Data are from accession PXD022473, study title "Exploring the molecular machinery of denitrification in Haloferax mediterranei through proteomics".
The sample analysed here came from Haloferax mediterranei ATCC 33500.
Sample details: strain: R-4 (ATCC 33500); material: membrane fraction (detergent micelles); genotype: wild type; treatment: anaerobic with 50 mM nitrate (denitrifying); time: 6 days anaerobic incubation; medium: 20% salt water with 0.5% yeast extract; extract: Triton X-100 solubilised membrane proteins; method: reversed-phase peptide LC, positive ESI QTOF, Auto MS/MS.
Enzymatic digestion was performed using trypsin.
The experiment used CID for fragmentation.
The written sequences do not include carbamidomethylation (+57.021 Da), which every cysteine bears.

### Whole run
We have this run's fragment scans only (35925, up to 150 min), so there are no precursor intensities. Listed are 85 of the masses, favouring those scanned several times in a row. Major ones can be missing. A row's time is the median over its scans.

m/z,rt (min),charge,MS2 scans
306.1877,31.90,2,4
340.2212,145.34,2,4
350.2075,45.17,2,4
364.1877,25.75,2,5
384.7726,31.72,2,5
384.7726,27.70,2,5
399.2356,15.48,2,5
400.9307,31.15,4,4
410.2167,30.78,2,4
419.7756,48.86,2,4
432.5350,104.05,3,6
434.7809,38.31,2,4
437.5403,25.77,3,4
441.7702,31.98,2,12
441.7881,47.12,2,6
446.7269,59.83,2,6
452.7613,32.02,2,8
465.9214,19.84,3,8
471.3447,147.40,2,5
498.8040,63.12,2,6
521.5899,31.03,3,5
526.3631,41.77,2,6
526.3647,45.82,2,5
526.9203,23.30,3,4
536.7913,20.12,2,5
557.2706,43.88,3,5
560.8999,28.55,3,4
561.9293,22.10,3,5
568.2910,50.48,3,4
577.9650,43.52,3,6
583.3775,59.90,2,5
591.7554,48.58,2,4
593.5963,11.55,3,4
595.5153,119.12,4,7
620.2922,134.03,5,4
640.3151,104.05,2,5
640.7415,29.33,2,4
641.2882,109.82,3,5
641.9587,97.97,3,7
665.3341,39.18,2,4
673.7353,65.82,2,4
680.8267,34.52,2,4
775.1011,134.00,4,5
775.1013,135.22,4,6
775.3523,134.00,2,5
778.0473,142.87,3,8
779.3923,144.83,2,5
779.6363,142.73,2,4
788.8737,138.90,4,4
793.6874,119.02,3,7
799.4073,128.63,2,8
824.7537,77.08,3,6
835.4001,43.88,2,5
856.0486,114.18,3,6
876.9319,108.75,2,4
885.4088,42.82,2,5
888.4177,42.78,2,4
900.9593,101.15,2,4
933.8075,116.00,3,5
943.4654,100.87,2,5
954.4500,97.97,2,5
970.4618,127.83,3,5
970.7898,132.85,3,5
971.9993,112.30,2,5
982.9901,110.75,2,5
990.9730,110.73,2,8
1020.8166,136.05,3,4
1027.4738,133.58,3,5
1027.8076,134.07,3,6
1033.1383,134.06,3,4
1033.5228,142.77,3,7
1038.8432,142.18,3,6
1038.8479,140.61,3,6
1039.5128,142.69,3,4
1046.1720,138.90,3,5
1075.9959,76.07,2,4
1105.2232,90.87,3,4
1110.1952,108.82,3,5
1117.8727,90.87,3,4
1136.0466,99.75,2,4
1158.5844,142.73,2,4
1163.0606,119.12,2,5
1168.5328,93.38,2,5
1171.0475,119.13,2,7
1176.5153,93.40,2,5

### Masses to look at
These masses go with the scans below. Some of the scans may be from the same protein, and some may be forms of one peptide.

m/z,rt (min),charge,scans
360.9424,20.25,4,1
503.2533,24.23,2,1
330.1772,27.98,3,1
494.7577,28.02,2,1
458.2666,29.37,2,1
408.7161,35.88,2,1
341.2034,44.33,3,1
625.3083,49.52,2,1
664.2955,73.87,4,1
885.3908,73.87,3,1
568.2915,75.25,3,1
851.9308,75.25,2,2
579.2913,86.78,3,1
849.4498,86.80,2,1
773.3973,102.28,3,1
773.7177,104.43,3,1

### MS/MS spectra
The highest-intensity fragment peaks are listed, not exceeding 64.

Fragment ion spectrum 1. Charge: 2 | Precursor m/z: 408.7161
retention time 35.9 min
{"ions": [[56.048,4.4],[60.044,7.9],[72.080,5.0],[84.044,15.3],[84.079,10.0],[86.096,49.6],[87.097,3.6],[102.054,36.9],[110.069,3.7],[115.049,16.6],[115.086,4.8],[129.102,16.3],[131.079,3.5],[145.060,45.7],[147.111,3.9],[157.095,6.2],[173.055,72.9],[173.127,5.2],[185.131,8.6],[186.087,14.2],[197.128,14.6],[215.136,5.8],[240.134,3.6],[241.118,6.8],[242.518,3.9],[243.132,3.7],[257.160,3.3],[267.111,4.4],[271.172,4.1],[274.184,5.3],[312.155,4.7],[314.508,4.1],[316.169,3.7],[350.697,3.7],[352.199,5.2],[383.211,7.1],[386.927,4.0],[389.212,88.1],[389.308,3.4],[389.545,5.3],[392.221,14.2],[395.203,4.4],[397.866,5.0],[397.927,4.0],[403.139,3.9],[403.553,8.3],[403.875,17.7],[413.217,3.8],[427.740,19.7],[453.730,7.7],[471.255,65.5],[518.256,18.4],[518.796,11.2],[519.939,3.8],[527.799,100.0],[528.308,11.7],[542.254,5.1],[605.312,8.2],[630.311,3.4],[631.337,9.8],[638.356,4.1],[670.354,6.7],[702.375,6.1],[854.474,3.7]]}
Proposed sequence: [+43.0058]-AAIEDVR
Estimated confidence: strong, 85%
Source protein: Thioredoxin (trxA, I3R404)
Ions assigned:
ion	m/z
y2+	274.18
y3+	389.21
y4+	518.26
y5+	631.34
y5++	316.17
y6+	702.38
b1+	115.05
b2+	186.09
y2-NH3+	257.16
a3+	271.17
Imm-V	72.08
Imm-E-H2O	84.04
Imm-L/I	86.10
Imm-E	102.05

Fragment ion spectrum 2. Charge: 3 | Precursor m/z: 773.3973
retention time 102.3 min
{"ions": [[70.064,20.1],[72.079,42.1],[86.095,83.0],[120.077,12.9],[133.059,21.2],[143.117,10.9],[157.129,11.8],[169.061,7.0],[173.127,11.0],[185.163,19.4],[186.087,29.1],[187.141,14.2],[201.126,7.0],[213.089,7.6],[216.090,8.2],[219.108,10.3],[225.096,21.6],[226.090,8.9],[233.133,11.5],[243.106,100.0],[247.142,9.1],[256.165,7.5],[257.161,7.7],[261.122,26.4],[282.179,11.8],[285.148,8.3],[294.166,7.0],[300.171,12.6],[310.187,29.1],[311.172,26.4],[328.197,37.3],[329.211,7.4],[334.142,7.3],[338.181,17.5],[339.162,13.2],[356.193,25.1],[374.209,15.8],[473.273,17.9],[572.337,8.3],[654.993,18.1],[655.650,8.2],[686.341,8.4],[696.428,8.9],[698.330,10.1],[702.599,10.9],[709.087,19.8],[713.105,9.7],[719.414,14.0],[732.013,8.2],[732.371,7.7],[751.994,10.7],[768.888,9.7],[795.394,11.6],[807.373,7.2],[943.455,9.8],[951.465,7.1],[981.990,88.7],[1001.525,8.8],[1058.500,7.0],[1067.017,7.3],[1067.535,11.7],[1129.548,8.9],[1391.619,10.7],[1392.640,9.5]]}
Proposed sequence: ANGLPYLVVFDADGSISWTHR
Estimated confidence: strong, 90%
Source protein: Thioredoxin (trxA, I3R404)
Ions assigned:
ion	m/z
y5+	686.34
y9+	1058.50
y10+	1129.55
y12+	1391.62
y14++	795.39
y17++	981.99
b2+	186.09
b3+	243.11
b4+	356.19
y2-H2O+	294.17
b2-NH3+	169.06
b3-H2O+	225.10
b4-H2O+	338.18
b4-NH3+	339.16
a4+	328.20
VF internal	247.14
PY internal	261.12
FDA internal	334.14
LPY internal	374.21
PYLV internal	473.27
PYLVVF internal	719.41
Imm-P	70.06
Imm-V	72.08
Imm-L/I	86.10

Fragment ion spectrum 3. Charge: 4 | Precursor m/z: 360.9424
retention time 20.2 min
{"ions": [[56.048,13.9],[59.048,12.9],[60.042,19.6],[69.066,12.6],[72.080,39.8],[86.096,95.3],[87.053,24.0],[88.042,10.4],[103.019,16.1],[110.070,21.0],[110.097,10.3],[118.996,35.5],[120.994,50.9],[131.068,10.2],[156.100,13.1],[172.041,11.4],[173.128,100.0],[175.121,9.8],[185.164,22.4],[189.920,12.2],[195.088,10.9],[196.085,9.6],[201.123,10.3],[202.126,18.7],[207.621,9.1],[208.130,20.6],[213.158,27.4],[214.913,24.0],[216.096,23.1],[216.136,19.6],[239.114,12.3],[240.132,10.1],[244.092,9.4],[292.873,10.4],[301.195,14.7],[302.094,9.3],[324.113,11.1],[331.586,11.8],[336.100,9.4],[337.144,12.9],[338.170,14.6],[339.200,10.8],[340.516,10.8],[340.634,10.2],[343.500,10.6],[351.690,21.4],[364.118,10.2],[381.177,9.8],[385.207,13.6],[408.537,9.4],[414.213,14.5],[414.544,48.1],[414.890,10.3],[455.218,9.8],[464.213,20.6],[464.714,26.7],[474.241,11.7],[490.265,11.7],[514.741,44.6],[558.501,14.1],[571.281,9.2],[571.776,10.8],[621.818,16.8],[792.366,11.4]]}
Proposed sequence: SIVLTHDEDQKR
Estimated confidence: very strong, 99%
Source protein: Peptide methionine sulfoxide reductase MsrA (msrA, I3RAV4)
Ions assigned:
ion	m/z
y1+	175.12
y3++	216.14
y5++	338.17
y7++	464.21
y8++	514.74
y8+++	343.50
y9++	571.28
y10+++	414.21
b2+	201.12
y7-H2O++	455.22
a2+	173.13
Imm-V	72.08
Imm-L/I	86.10
Imm-H	110.07

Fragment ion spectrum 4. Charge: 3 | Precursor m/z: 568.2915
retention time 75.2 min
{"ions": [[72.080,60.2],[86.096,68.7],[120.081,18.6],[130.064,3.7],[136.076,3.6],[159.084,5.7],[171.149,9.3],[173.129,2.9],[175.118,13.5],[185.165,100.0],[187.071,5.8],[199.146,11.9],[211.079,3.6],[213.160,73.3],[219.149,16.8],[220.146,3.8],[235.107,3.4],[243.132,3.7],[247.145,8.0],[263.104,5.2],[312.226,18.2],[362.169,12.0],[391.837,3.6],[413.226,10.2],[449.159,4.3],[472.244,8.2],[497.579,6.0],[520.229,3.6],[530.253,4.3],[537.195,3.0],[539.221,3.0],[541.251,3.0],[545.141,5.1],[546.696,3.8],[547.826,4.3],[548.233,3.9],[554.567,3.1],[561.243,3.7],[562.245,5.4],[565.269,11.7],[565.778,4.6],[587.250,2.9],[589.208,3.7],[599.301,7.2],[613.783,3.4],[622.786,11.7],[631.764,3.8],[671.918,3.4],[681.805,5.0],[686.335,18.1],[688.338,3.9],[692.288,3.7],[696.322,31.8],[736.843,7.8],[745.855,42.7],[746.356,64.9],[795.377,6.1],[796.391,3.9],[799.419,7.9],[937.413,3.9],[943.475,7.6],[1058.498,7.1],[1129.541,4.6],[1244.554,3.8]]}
Against scan 2, the neutral mass is about 615.32 Da lighter. Shared peaks include scan 2's y5+, y9+, y10+ and y14++.
Proposed sequence: LVVFDADGSISWTHR
Estimated confidence: very strong, 99%
Source protein: Thioredoxin (trxA, I3R404)
Ions assigned:
ion	m/z
y1+	175.12
y3+	413.23
y4+	599.30
y5+	686.34
y6+	799.42
y8+	943.48
y8++	472.24
y9+	1058.50
y10+	1129.54
y10++	565.27
y11+	1244.55
y11++	622.79
y12++	696.32
y13++	745.86
y14++	795.38
b2+	213.16
b3+	312.23
y11-H2O++	613.78
y13-H2O++	736.84
a2+	185.17
DA internal	187.07
VF-CO internal	219.15
FD-CO internal	235.11
VF internal	247.15
FD internal	263.10
VFD internal	362.17
Imm-V	72.08
Imm-L/I	86.10
Imm-F	120.08
y13++ iso1	746.36

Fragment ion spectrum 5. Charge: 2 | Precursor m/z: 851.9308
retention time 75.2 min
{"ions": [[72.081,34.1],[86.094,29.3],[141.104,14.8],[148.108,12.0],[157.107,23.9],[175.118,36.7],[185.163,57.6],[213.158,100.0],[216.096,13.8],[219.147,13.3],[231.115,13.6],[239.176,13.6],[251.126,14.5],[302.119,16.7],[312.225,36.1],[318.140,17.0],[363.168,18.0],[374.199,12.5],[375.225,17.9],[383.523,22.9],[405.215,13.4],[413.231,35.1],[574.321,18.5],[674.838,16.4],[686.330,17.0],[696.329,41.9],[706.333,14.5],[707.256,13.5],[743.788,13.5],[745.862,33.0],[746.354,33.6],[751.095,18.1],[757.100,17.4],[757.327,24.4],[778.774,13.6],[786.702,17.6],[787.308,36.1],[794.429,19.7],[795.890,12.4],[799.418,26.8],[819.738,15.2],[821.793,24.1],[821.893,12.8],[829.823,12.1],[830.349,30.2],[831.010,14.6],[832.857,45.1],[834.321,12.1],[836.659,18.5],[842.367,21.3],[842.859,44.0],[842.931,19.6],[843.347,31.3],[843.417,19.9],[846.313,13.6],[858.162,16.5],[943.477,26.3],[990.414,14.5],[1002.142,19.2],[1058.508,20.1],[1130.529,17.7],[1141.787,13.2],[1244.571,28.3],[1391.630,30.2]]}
The same neutral mass as scan 4, in a different charge state and at about the same time. Recurring here: scan 4's y3+, y5+, y6+, y8+, y9+, y11+, y12++ and y13++.
Proposed sequence: LVVFDADGSISWTHR
Estimated confidence: very strong, 99%
Source protein: Thioredoxin (trxA, I3R404)
Ions assigned:
ion	m/z
y1+	175.12
y3+	413.23
y5+	686.33
y6+	799.42
y8+	943.48
y9+	1058.51
y11+	1244.57
y12+	1391.63
y12++	696.33
y13++	745.86
b2+	213.16
b3+	312.23
b5+	574.32
y1-H2O+	157.11
a2+	185.16
parent-H2O++	842.93
parent-NH3++	843.42
Imm-V	72.08
Imm-L/I	86.09

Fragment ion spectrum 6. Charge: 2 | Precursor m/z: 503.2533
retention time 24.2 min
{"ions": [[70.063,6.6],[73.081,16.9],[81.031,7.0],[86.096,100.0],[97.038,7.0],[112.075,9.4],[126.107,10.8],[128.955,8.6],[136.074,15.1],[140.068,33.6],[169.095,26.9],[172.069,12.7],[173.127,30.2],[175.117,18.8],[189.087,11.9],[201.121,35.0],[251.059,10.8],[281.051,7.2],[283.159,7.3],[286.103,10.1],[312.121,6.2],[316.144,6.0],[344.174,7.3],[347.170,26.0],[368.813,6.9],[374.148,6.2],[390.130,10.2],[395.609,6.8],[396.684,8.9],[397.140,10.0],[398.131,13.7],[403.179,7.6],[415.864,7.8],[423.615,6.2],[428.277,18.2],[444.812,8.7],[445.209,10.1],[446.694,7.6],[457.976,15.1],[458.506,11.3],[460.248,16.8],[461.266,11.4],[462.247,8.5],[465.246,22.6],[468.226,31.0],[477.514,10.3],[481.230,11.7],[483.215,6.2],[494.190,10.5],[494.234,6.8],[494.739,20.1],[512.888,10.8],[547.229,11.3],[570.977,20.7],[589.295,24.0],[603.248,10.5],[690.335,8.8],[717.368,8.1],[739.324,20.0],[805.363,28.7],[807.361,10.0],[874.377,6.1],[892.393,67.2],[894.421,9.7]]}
Proposed sequence: ISDTELGDR
Estimated confidence: strong, 90%
Source protein: Lrp/AsnC family transcription regulator (C439_00230, M0JAY0)
Ions assigned:
ion	m/z
y1+	175.12
y4+	460.25
y5+	589.30
y6+	690.34
y7+	805.36
y8+	892.39
b2+	201.12
b3+	316.14
y8-H2O+	874.38
a2+	173.13
parent-H2O++	494.23
Imm-L/I	86.10

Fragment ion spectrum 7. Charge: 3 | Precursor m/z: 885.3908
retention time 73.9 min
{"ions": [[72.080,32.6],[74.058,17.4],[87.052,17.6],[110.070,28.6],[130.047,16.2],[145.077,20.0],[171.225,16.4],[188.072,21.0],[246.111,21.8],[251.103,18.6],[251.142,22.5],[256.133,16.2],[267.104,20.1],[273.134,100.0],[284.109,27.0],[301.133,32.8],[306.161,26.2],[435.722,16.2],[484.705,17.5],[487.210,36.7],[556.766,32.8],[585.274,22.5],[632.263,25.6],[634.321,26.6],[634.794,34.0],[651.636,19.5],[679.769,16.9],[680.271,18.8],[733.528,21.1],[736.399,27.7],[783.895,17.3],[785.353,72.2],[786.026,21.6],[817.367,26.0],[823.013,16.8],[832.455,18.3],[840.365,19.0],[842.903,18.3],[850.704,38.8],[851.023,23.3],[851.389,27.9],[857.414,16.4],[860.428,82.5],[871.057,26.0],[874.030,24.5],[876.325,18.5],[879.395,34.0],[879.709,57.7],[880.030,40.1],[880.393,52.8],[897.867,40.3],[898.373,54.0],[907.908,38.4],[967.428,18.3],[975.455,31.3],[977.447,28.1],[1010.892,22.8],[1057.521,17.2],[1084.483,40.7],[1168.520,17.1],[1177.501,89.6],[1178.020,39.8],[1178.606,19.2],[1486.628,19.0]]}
Proposed sequence: NWWSEHDGSWTVGHDPESQLMR
Estimated confidence: strong, 90%
Source protein: Thioredoxin (trxA, I3R404)
Ions assigned:
ion	m/z
y2+	306.16
y7+	860.43
y8+	975.46
y9++	556.77
y10++	585.27
y11++	634.79
y16++	907.91
y19++	1084.48
y20++	1177.50
y20+++	785.35
b2+	301.13
b3+	487.21
b14++	840.37
b15++	897.87
y17-H2O++	967.43
y20-H2O++	1168.52
a2+	273.13
parent-H2O+++	879.40
parent-NH3+++	879.71
Imm-V	72.08
Imm-H	110.07
b15++ iso1	898.37

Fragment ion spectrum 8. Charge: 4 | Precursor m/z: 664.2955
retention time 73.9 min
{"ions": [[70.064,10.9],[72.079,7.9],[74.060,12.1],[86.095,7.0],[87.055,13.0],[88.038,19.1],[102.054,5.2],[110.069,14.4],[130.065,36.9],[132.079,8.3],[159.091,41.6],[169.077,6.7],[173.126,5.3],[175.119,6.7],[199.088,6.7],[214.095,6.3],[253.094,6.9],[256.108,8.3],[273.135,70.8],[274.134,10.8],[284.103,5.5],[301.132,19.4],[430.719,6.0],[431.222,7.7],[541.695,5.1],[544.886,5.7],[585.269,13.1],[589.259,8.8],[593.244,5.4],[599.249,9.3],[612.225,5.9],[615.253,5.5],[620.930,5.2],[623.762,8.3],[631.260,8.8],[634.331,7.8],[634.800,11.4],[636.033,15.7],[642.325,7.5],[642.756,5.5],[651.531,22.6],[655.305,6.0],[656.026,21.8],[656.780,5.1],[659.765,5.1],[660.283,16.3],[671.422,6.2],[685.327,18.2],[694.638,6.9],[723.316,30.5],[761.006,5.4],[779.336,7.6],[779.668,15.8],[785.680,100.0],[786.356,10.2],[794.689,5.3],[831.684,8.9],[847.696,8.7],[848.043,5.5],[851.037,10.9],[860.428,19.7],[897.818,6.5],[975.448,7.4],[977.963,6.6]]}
Same neutral mass as scan 7, at another charge and at about the same time. The peaks in common include that scan's b2+, y7+, y8+, y10++ and y11++.
Proposed sequence: NWWSEHDGSWTVGHDPESQLMR
Estimated confidence: strong, 90%
Source protein: Thioredoxin (trxA, I3R404)
Ions assigned:
ion	m/z
y1+	175.12
y5+	634.33
y7+	860.43
y7++	430.72
y8+	975.45
y10++	585.27
y11++	634.80
y12++	685.33
y19+++	723.32
y20++++	589.26
b2+	301.13
b16+++	631.26
b2-NH3+	284.10
b9-NH3++	541.70
a1+	87.06
a2+	273.14
Imm-P	70.06
Imm-V	72.08
Imm-T	74.06
Imm-L/I	86.10
Imm-D	88.04
Imm-E	102.05
Imm-H	110.07
Imm-W	159.09

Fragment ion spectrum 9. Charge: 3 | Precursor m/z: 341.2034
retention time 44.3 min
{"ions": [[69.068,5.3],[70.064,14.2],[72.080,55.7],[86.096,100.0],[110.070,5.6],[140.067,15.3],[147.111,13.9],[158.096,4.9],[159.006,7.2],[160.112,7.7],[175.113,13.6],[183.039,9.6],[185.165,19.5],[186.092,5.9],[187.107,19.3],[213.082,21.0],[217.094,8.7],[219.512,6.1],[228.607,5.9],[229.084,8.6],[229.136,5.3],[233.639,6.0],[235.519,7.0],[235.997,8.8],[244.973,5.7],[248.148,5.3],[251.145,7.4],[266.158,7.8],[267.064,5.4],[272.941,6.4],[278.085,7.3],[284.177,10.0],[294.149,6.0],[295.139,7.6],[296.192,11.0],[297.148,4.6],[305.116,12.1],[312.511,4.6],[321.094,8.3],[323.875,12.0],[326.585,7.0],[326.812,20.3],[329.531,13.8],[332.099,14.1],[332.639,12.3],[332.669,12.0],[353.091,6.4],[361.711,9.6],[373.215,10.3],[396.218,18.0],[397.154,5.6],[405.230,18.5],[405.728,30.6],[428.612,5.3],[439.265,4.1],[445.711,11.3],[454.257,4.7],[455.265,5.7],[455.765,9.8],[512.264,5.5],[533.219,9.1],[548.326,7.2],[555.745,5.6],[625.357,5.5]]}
Proposed sequence: IVSPDILHK
Estimated confidence: strong, 90%
Source protein: acetate--CoA ligase (ADP-forming) (HFX_0998, I3R3A6)
Ions assigned:
ion	m/z
y1+	147.11
y2+	284.18
y6++	361.71
y7++	405.23
b5+	512.26
b6+	625.36
y2-H2O+	266.16
y7-H2O++	396.22
a2+	185.17
Imm-P	70.06
Imm-V	72.08
Imm-L/I	86.10
Imm-H	110.07

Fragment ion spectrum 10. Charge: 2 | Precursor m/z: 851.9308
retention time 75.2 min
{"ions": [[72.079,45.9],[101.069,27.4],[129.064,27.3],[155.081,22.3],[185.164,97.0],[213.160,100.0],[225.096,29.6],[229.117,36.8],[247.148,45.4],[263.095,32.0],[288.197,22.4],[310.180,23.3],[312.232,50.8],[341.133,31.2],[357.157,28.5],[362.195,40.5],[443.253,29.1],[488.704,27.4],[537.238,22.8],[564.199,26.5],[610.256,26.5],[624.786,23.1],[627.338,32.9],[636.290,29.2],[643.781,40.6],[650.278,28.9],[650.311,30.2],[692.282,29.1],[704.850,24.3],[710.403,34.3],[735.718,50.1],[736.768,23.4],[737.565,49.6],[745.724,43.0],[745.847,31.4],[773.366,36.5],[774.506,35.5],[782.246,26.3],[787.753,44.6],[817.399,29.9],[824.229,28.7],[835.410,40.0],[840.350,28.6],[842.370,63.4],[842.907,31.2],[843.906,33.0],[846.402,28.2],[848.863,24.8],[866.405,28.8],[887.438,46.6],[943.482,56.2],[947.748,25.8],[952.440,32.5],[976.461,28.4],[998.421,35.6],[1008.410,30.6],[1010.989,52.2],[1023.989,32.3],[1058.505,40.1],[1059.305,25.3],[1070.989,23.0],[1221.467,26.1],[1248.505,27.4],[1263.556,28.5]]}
Proposed sequence: LVVFDADGSISWTHR
Estimated confidence: weak, 45%
Source protein: Thioredoxin (trxA, I3R404), if the peptide is right
Ions assigned:
ion	m/z
y8+	943.48
y9+	1058.51
y13++	745.85
b2+	213.16
b3+	312.23
b8+	817.40
b6-H2O+	627.34
a2+	185.16
Imm-V	72.08

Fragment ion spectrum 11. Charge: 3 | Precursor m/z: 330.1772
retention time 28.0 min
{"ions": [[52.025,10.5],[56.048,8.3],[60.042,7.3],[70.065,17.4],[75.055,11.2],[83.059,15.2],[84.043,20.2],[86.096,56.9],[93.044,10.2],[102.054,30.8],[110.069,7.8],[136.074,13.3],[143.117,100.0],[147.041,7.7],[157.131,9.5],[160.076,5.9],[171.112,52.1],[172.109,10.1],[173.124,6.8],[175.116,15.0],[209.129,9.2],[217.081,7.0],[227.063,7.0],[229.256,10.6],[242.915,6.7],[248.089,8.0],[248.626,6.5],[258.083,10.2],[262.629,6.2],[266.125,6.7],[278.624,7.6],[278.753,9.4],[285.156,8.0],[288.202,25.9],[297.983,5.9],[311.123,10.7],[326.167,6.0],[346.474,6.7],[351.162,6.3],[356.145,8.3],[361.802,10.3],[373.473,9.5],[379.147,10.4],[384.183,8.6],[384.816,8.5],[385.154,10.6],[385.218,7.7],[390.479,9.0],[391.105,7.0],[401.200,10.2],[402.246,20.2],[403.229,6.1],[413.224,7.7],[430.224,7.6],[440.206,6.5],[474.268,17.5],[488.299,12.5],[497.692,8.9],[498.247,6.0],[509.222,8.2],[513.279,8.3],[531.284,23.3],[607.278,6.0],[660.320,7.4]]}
Proposed sequence: GLASEENLR
Estimated confidence: strong, 90%
Source protein: Thioredoxin (trxA, I3R404)
Ions assigned:
ion	m/z
y1+	175.12
y2+	288.20
y3+	402.25
y4+	531.28
y5+	660.32
b2+	171.11
y3-NH3+	385.22
y4-H2O+	513.28
b5-H2O+	440.21
a2+	143.12
LASE internal	401.20
Imm-E-H2O	84.04
Imm-L/I	86.10
Imm-E	102.05

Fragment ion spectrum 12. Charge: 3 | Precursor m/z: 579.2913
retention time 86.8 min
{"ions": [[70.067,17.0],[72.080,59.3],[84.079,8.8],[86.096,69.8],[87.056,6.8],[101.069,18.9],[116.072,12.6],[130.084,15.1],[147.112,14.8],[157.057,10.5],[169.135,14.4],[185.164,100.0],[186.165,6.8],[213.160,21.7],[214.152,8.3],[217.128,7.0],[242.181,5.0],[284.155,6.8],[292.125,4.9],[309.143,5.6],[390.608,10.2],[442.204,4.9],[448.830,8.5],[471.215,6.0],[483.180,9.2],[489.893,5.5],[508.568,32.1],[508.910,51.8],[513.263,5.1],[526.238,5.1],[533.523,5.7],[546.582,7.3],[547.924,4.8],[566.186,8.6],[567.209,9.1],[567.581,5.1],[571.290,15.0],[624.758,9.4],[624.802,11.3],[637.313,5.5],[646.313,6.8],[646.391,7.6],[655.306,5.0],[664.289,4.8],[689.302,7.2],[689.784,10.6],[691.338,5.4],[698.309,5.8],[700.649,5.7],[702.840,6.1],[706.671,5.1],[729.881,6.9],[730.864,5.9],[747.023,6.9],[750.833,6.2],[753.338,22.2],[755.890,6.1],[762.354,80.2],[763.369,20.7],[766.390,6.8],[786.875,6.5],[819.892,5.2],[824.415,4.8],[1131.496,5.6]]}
Proposed sequence: none found

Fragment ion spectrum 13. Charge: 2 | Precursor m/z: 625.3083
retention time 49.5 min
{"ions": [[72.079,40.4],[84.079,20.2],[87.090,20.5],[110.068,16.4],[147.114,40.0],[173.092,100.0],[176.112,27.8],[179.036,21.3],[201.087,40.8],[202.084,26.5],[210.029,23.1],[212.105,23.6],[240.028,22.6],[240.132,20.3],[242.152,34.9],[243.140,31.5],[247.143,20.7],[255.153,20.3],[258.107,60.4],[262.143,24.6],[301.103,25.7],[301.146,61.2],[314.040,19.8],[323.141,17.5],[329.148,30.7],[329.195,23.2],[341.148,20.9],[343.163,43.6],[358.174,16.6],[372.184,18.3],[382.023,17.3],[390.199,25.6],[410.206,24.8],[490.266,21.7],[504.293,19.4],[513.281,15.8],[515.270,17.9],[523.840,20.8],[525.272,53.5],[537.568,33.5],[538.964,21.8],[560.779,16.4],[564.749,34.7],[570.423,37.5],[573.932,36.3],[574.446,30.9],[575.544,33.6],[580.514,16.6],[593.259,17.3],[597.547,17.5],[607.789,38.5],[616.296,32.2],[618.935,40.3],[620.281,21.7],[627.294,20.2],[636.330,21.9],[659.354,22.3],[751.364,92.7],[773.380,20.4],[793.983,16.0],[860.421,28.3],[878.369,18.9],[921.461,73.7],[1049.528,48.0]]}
Proposed sequence: AEGAGLDFVQDK
Estimated confidence: very strong, 99%
Source protein: CoA-binding protein (HFX_1503, I3R4Q0)
Ions assigned:
ion	m/z
y1+	147.11
y2+	262.14
y3+	390.20
y5+	636.33
y6+	751.36
y8+	921.46
y10+	1049.53
y10++	525.27
b2+	201.09
b3+	258.11
b4+	329.15
b9+	860.42
y3-H2O+	372.18
a2+	173.09
parent-H2O++	616.30
AGL internal	242.15
VQD internal	343.16
Imm-V	72.08

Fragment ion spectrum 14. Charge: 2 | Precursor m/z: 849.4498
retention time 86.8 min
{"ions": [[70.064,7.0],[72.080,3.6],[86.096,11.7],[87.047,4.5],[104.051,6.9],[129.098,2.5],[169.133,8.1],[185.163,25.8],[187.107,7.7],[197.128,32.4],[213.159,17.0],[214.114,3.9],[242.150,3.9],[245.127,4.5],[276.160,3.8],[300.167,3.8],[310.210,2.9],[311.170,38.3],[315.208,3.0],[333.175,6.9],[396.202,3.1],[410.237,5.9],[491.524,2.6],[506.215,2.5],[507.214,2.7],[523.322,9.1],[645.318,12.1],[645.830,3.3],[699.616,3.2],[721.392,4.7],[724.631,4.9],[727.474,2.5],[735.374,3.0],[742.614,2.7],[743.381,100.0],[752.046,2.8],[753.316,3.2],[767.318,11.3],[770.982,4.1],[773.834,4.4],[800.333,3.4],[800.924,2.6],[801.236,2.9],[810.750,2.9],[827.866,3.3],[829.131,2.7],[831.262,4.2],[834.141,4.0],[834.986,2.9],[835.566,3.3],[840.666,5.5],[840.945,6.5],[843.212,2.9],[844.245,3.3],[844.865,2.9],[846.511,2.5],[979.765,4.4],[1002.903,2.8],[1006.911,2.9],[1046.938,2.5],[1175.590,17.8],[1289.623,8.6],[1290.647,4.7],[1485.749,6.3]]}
Proposed sequence: VIPVNPFQDEILGEK
Estimated confidence: strong, 90%
Source protein: CoA-binding protein (HFX_1503, I3R4Q0)
Ions assigned:
ion	m/z
y3+	333.18
y10+	1175.59
y11+	1289.62
y11++	645.32
y13+	1485.75
y13++	743.38
b2+	213.16
b3+	310.21
b5+	523.32
a2+	185.16
parent-NH3++	840.95
PV-CO internal	169.13
PV internal	197.13
PF internal	245.13
PVN internal	311.17
Imm-P	70.06
Imm-V	72.08
Imm-L/I	86.10

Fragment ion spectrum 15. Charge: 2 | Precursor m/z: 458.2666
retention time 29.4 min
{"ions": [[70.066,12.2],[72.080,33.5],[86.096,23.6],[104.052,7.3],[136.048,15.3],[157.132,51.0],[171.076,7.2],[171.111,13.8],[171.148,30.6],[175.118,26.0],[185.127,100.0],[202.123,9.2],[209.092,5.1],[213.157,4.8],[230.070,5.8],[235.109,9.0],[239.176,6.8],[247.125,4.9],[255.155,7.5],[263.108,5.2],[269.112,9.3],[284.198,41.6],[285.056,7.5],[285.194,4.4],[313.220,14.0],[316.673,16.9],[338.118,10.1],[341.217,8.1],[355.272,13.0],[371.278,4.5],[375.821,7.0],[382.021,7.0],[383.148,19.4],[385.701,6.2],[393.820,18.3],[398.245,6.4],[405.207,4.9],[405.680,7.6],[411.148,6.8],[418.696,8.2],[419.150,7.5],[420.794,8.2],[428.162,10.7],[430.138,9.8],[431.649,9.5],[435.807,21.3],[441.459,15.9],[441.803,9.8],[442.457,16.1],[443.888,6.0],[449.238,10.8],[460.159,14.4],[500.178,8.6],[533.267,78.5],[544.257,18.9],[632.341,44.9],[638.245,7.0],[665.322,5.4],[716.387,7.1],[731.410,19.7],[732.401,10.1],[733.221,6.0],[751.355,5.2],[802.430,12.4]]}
Proposed sequence: IAVVGATER
Estimated confidence: very strong, 99%
Source protein: acetate--CoA ligase (ADP-forming) (HFX_0998, I3R3A6)
Ions assigned:
ion	m/z
y1+	175.12
y3+	405.21
y5+	533.27
y6+	632.34
y6++	316.67
y7+	731.41
y8+	802.43
b2+	185.13
b3+	284.20
a2+	157.13
AV internal	171.11
Imm-V	72.08
Imm-L/I	86.10

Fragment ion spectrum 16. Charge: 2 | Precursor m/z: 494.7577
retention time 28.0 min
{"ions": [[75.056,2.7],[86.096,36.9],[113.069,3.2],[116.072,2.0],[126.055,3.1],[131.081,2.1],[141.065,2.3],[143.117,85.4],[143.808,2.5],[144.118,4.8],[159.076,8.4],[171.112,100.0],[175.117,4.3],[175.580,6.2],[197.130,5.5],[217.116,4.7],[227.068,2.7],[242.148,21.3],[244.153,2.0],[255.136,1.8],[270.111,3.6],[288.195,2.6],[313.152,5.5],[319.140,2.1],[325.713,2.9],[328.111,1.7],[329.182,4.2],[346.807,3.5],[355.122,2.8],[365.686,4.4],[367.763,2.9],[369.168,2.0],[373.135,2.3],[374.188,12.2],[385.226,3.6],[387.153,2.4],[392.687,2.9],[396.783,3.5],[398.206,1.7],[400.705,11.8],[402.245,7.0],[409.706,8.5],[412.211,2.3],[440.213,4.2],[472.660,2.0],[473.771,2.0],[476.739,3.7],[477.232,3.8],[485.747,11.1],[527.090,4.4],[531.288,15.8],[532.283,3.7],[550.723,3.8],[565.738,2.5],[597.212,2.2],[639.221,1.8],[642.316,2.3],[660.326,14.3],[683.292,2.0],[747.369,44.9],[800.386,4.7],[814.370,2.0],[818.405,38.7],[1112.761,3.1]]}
The same neutral mass as scan 11, in a different charge state and at about the same time. Recurring here: that scan's b2+, y1+, y3+, y4+ and y5+.
Proposed sequence: GLASEENLR
Estimated confidence: very strong, 99%
Source protein: Thioredoxin (trxA, I3R404)
Ions assigned:
ion	m/z
y1+	175.12
y3+	402.25
y4+	531.29
y5+	660.33
y6+	747.37
y6++	374.19
y7+	818.41
y7++	409.71
b2+	171.11
b3+	242.15
b4+	329.18
y3-NH3+	385.23
y5-H2O+	642.32
y7-H2O+	800.39
y7-H2O++	400.71
b5-H2O+	440.21
b7-H2O+	683.29
a2+	143.12
parent-H2O++	485.75
AS-CO internal	131.08
AS-H2O internal	141.07
AS internal	159.08
EEN-H2O internal	355.12
EEN internal	373.14
Imm-L/I	86.10

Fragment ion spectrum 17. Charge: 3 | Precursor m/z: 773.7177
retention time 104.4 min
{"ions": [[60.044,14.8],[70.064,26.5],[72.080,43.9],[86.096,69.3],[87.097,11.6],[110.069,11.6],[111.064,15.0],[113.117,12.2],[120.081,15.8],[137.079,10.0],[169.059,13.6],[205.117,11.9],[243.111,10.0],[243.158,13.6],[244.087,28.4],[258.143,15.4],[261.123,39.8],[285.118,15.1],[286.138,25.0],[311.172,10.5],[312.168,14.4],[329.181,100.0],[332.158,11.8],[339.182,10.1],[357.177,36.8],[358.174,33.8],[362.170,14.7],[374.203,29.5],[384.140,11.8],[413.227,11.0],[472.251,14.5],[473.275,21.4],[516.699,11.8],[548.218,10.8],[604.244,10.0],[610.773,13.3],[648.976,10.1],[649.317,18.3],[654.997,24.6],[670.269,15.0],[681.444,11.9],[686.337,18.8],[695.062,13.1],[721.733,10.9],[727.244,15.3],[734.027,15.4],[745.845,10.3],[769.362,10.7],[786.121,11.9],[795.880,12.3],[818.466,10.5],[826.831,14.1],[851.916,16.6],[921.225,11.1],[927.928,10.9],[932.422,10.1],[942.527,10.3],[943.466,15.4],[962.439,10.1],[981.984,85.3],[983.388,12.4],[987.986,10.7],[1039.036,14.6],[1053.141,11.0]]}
Proposed sequence: AN[+0.9840]GLPYLVVFDADGSISWTHR
Estimated confidence: weak, 45%
Source protein: Thioredoxin (trxA, I3R404), if the peptide is right
Ions assigned:
ion	m/z
y3+	413.23
y5+	686.34
y8+	943.47
y13++	745.85
y15++	851.92
y17++	981.98
b4+	357.18
b2-H2O+	169.06
a4+	329.18
GSI internal	258.14
N[+0.9840]GL internal	286.14
VFD internal	362.17
LPY internal	374.20
PYLV internal	473.28
Imm-S	60.04
Imm-P	70.06
Imm-V	72.08
Imm-L/I	86.10
Imm-H	110.07
Imm-F	120.08

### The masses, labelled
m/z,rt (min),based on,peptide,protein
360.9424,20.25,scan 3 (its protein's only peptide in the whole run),SIVLTHDEDQKR,msrA (rests on one peptide)
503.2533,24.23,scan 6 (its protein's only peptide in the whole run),ISDTELGDR,Lrp/AsnC family transcription regulator (M0JAY0) (rests on one peptide)
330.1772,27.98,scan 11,GLASEENLR,trxA
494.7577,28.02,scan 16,GLASEENLR,trxA
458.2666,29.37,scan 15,IAVVGATER,acetate--CoA ligase (ADP-forming) (I3R3A6)
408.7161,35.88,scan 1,[+43.0058]-AAIEDVR,trxA
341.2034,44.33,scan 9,IVSPDILHK,acetate--CoA ligase (ADP-forming) (I3R3A6)
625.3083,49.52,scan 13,AEGAGLDFVQDK,CoA-binding protein (I3R4Q0)
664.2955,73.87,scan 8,NWWSEHDGSWTVGHDPESQLMR,trxA
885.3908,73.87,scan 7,NWWSEHDGSWTVGHDPESQLMR,trxA
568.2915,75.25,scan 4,LVVFDADGSISWTHR,trxA
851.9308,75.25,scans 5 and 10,LVVFDADGSISWTHR,trxA
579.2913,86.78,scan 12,no label,-
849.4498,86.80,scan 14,VIPVNPFQDEILGEK,CoA-binding protein (I3R4Q0)
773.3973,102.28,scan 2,ANGLPYLVVFDADGSISWTHR,trxA
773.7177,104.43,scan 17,AN[+0.9840]GLPYLVVFDADGSISWTHR (only a guess),"trxA, if the peptide is right"

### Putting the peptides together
- Scans 1, 2, 4, 5, 7, 8, 11 and 16: 5 peptides of Thioredoxin (trxA, I3R404). These scans cover residues 131-152 and 156-192 of its 192 residues. Scans 10 and 17 may belong here too.
- Scans 9 and 15: 2 peptides of acetate--CoA ligase (ADP-forming) (HFX_0998, I3R3A6). These scans cover residues 13-21 and 523-531 of its 697 residues.
- Scans 13 and 14: 2 peptides of CoA-binding protein (HFX_1503, I3R4Q0). These scans cover residues 45-59 and 118-129 of its 140 residues.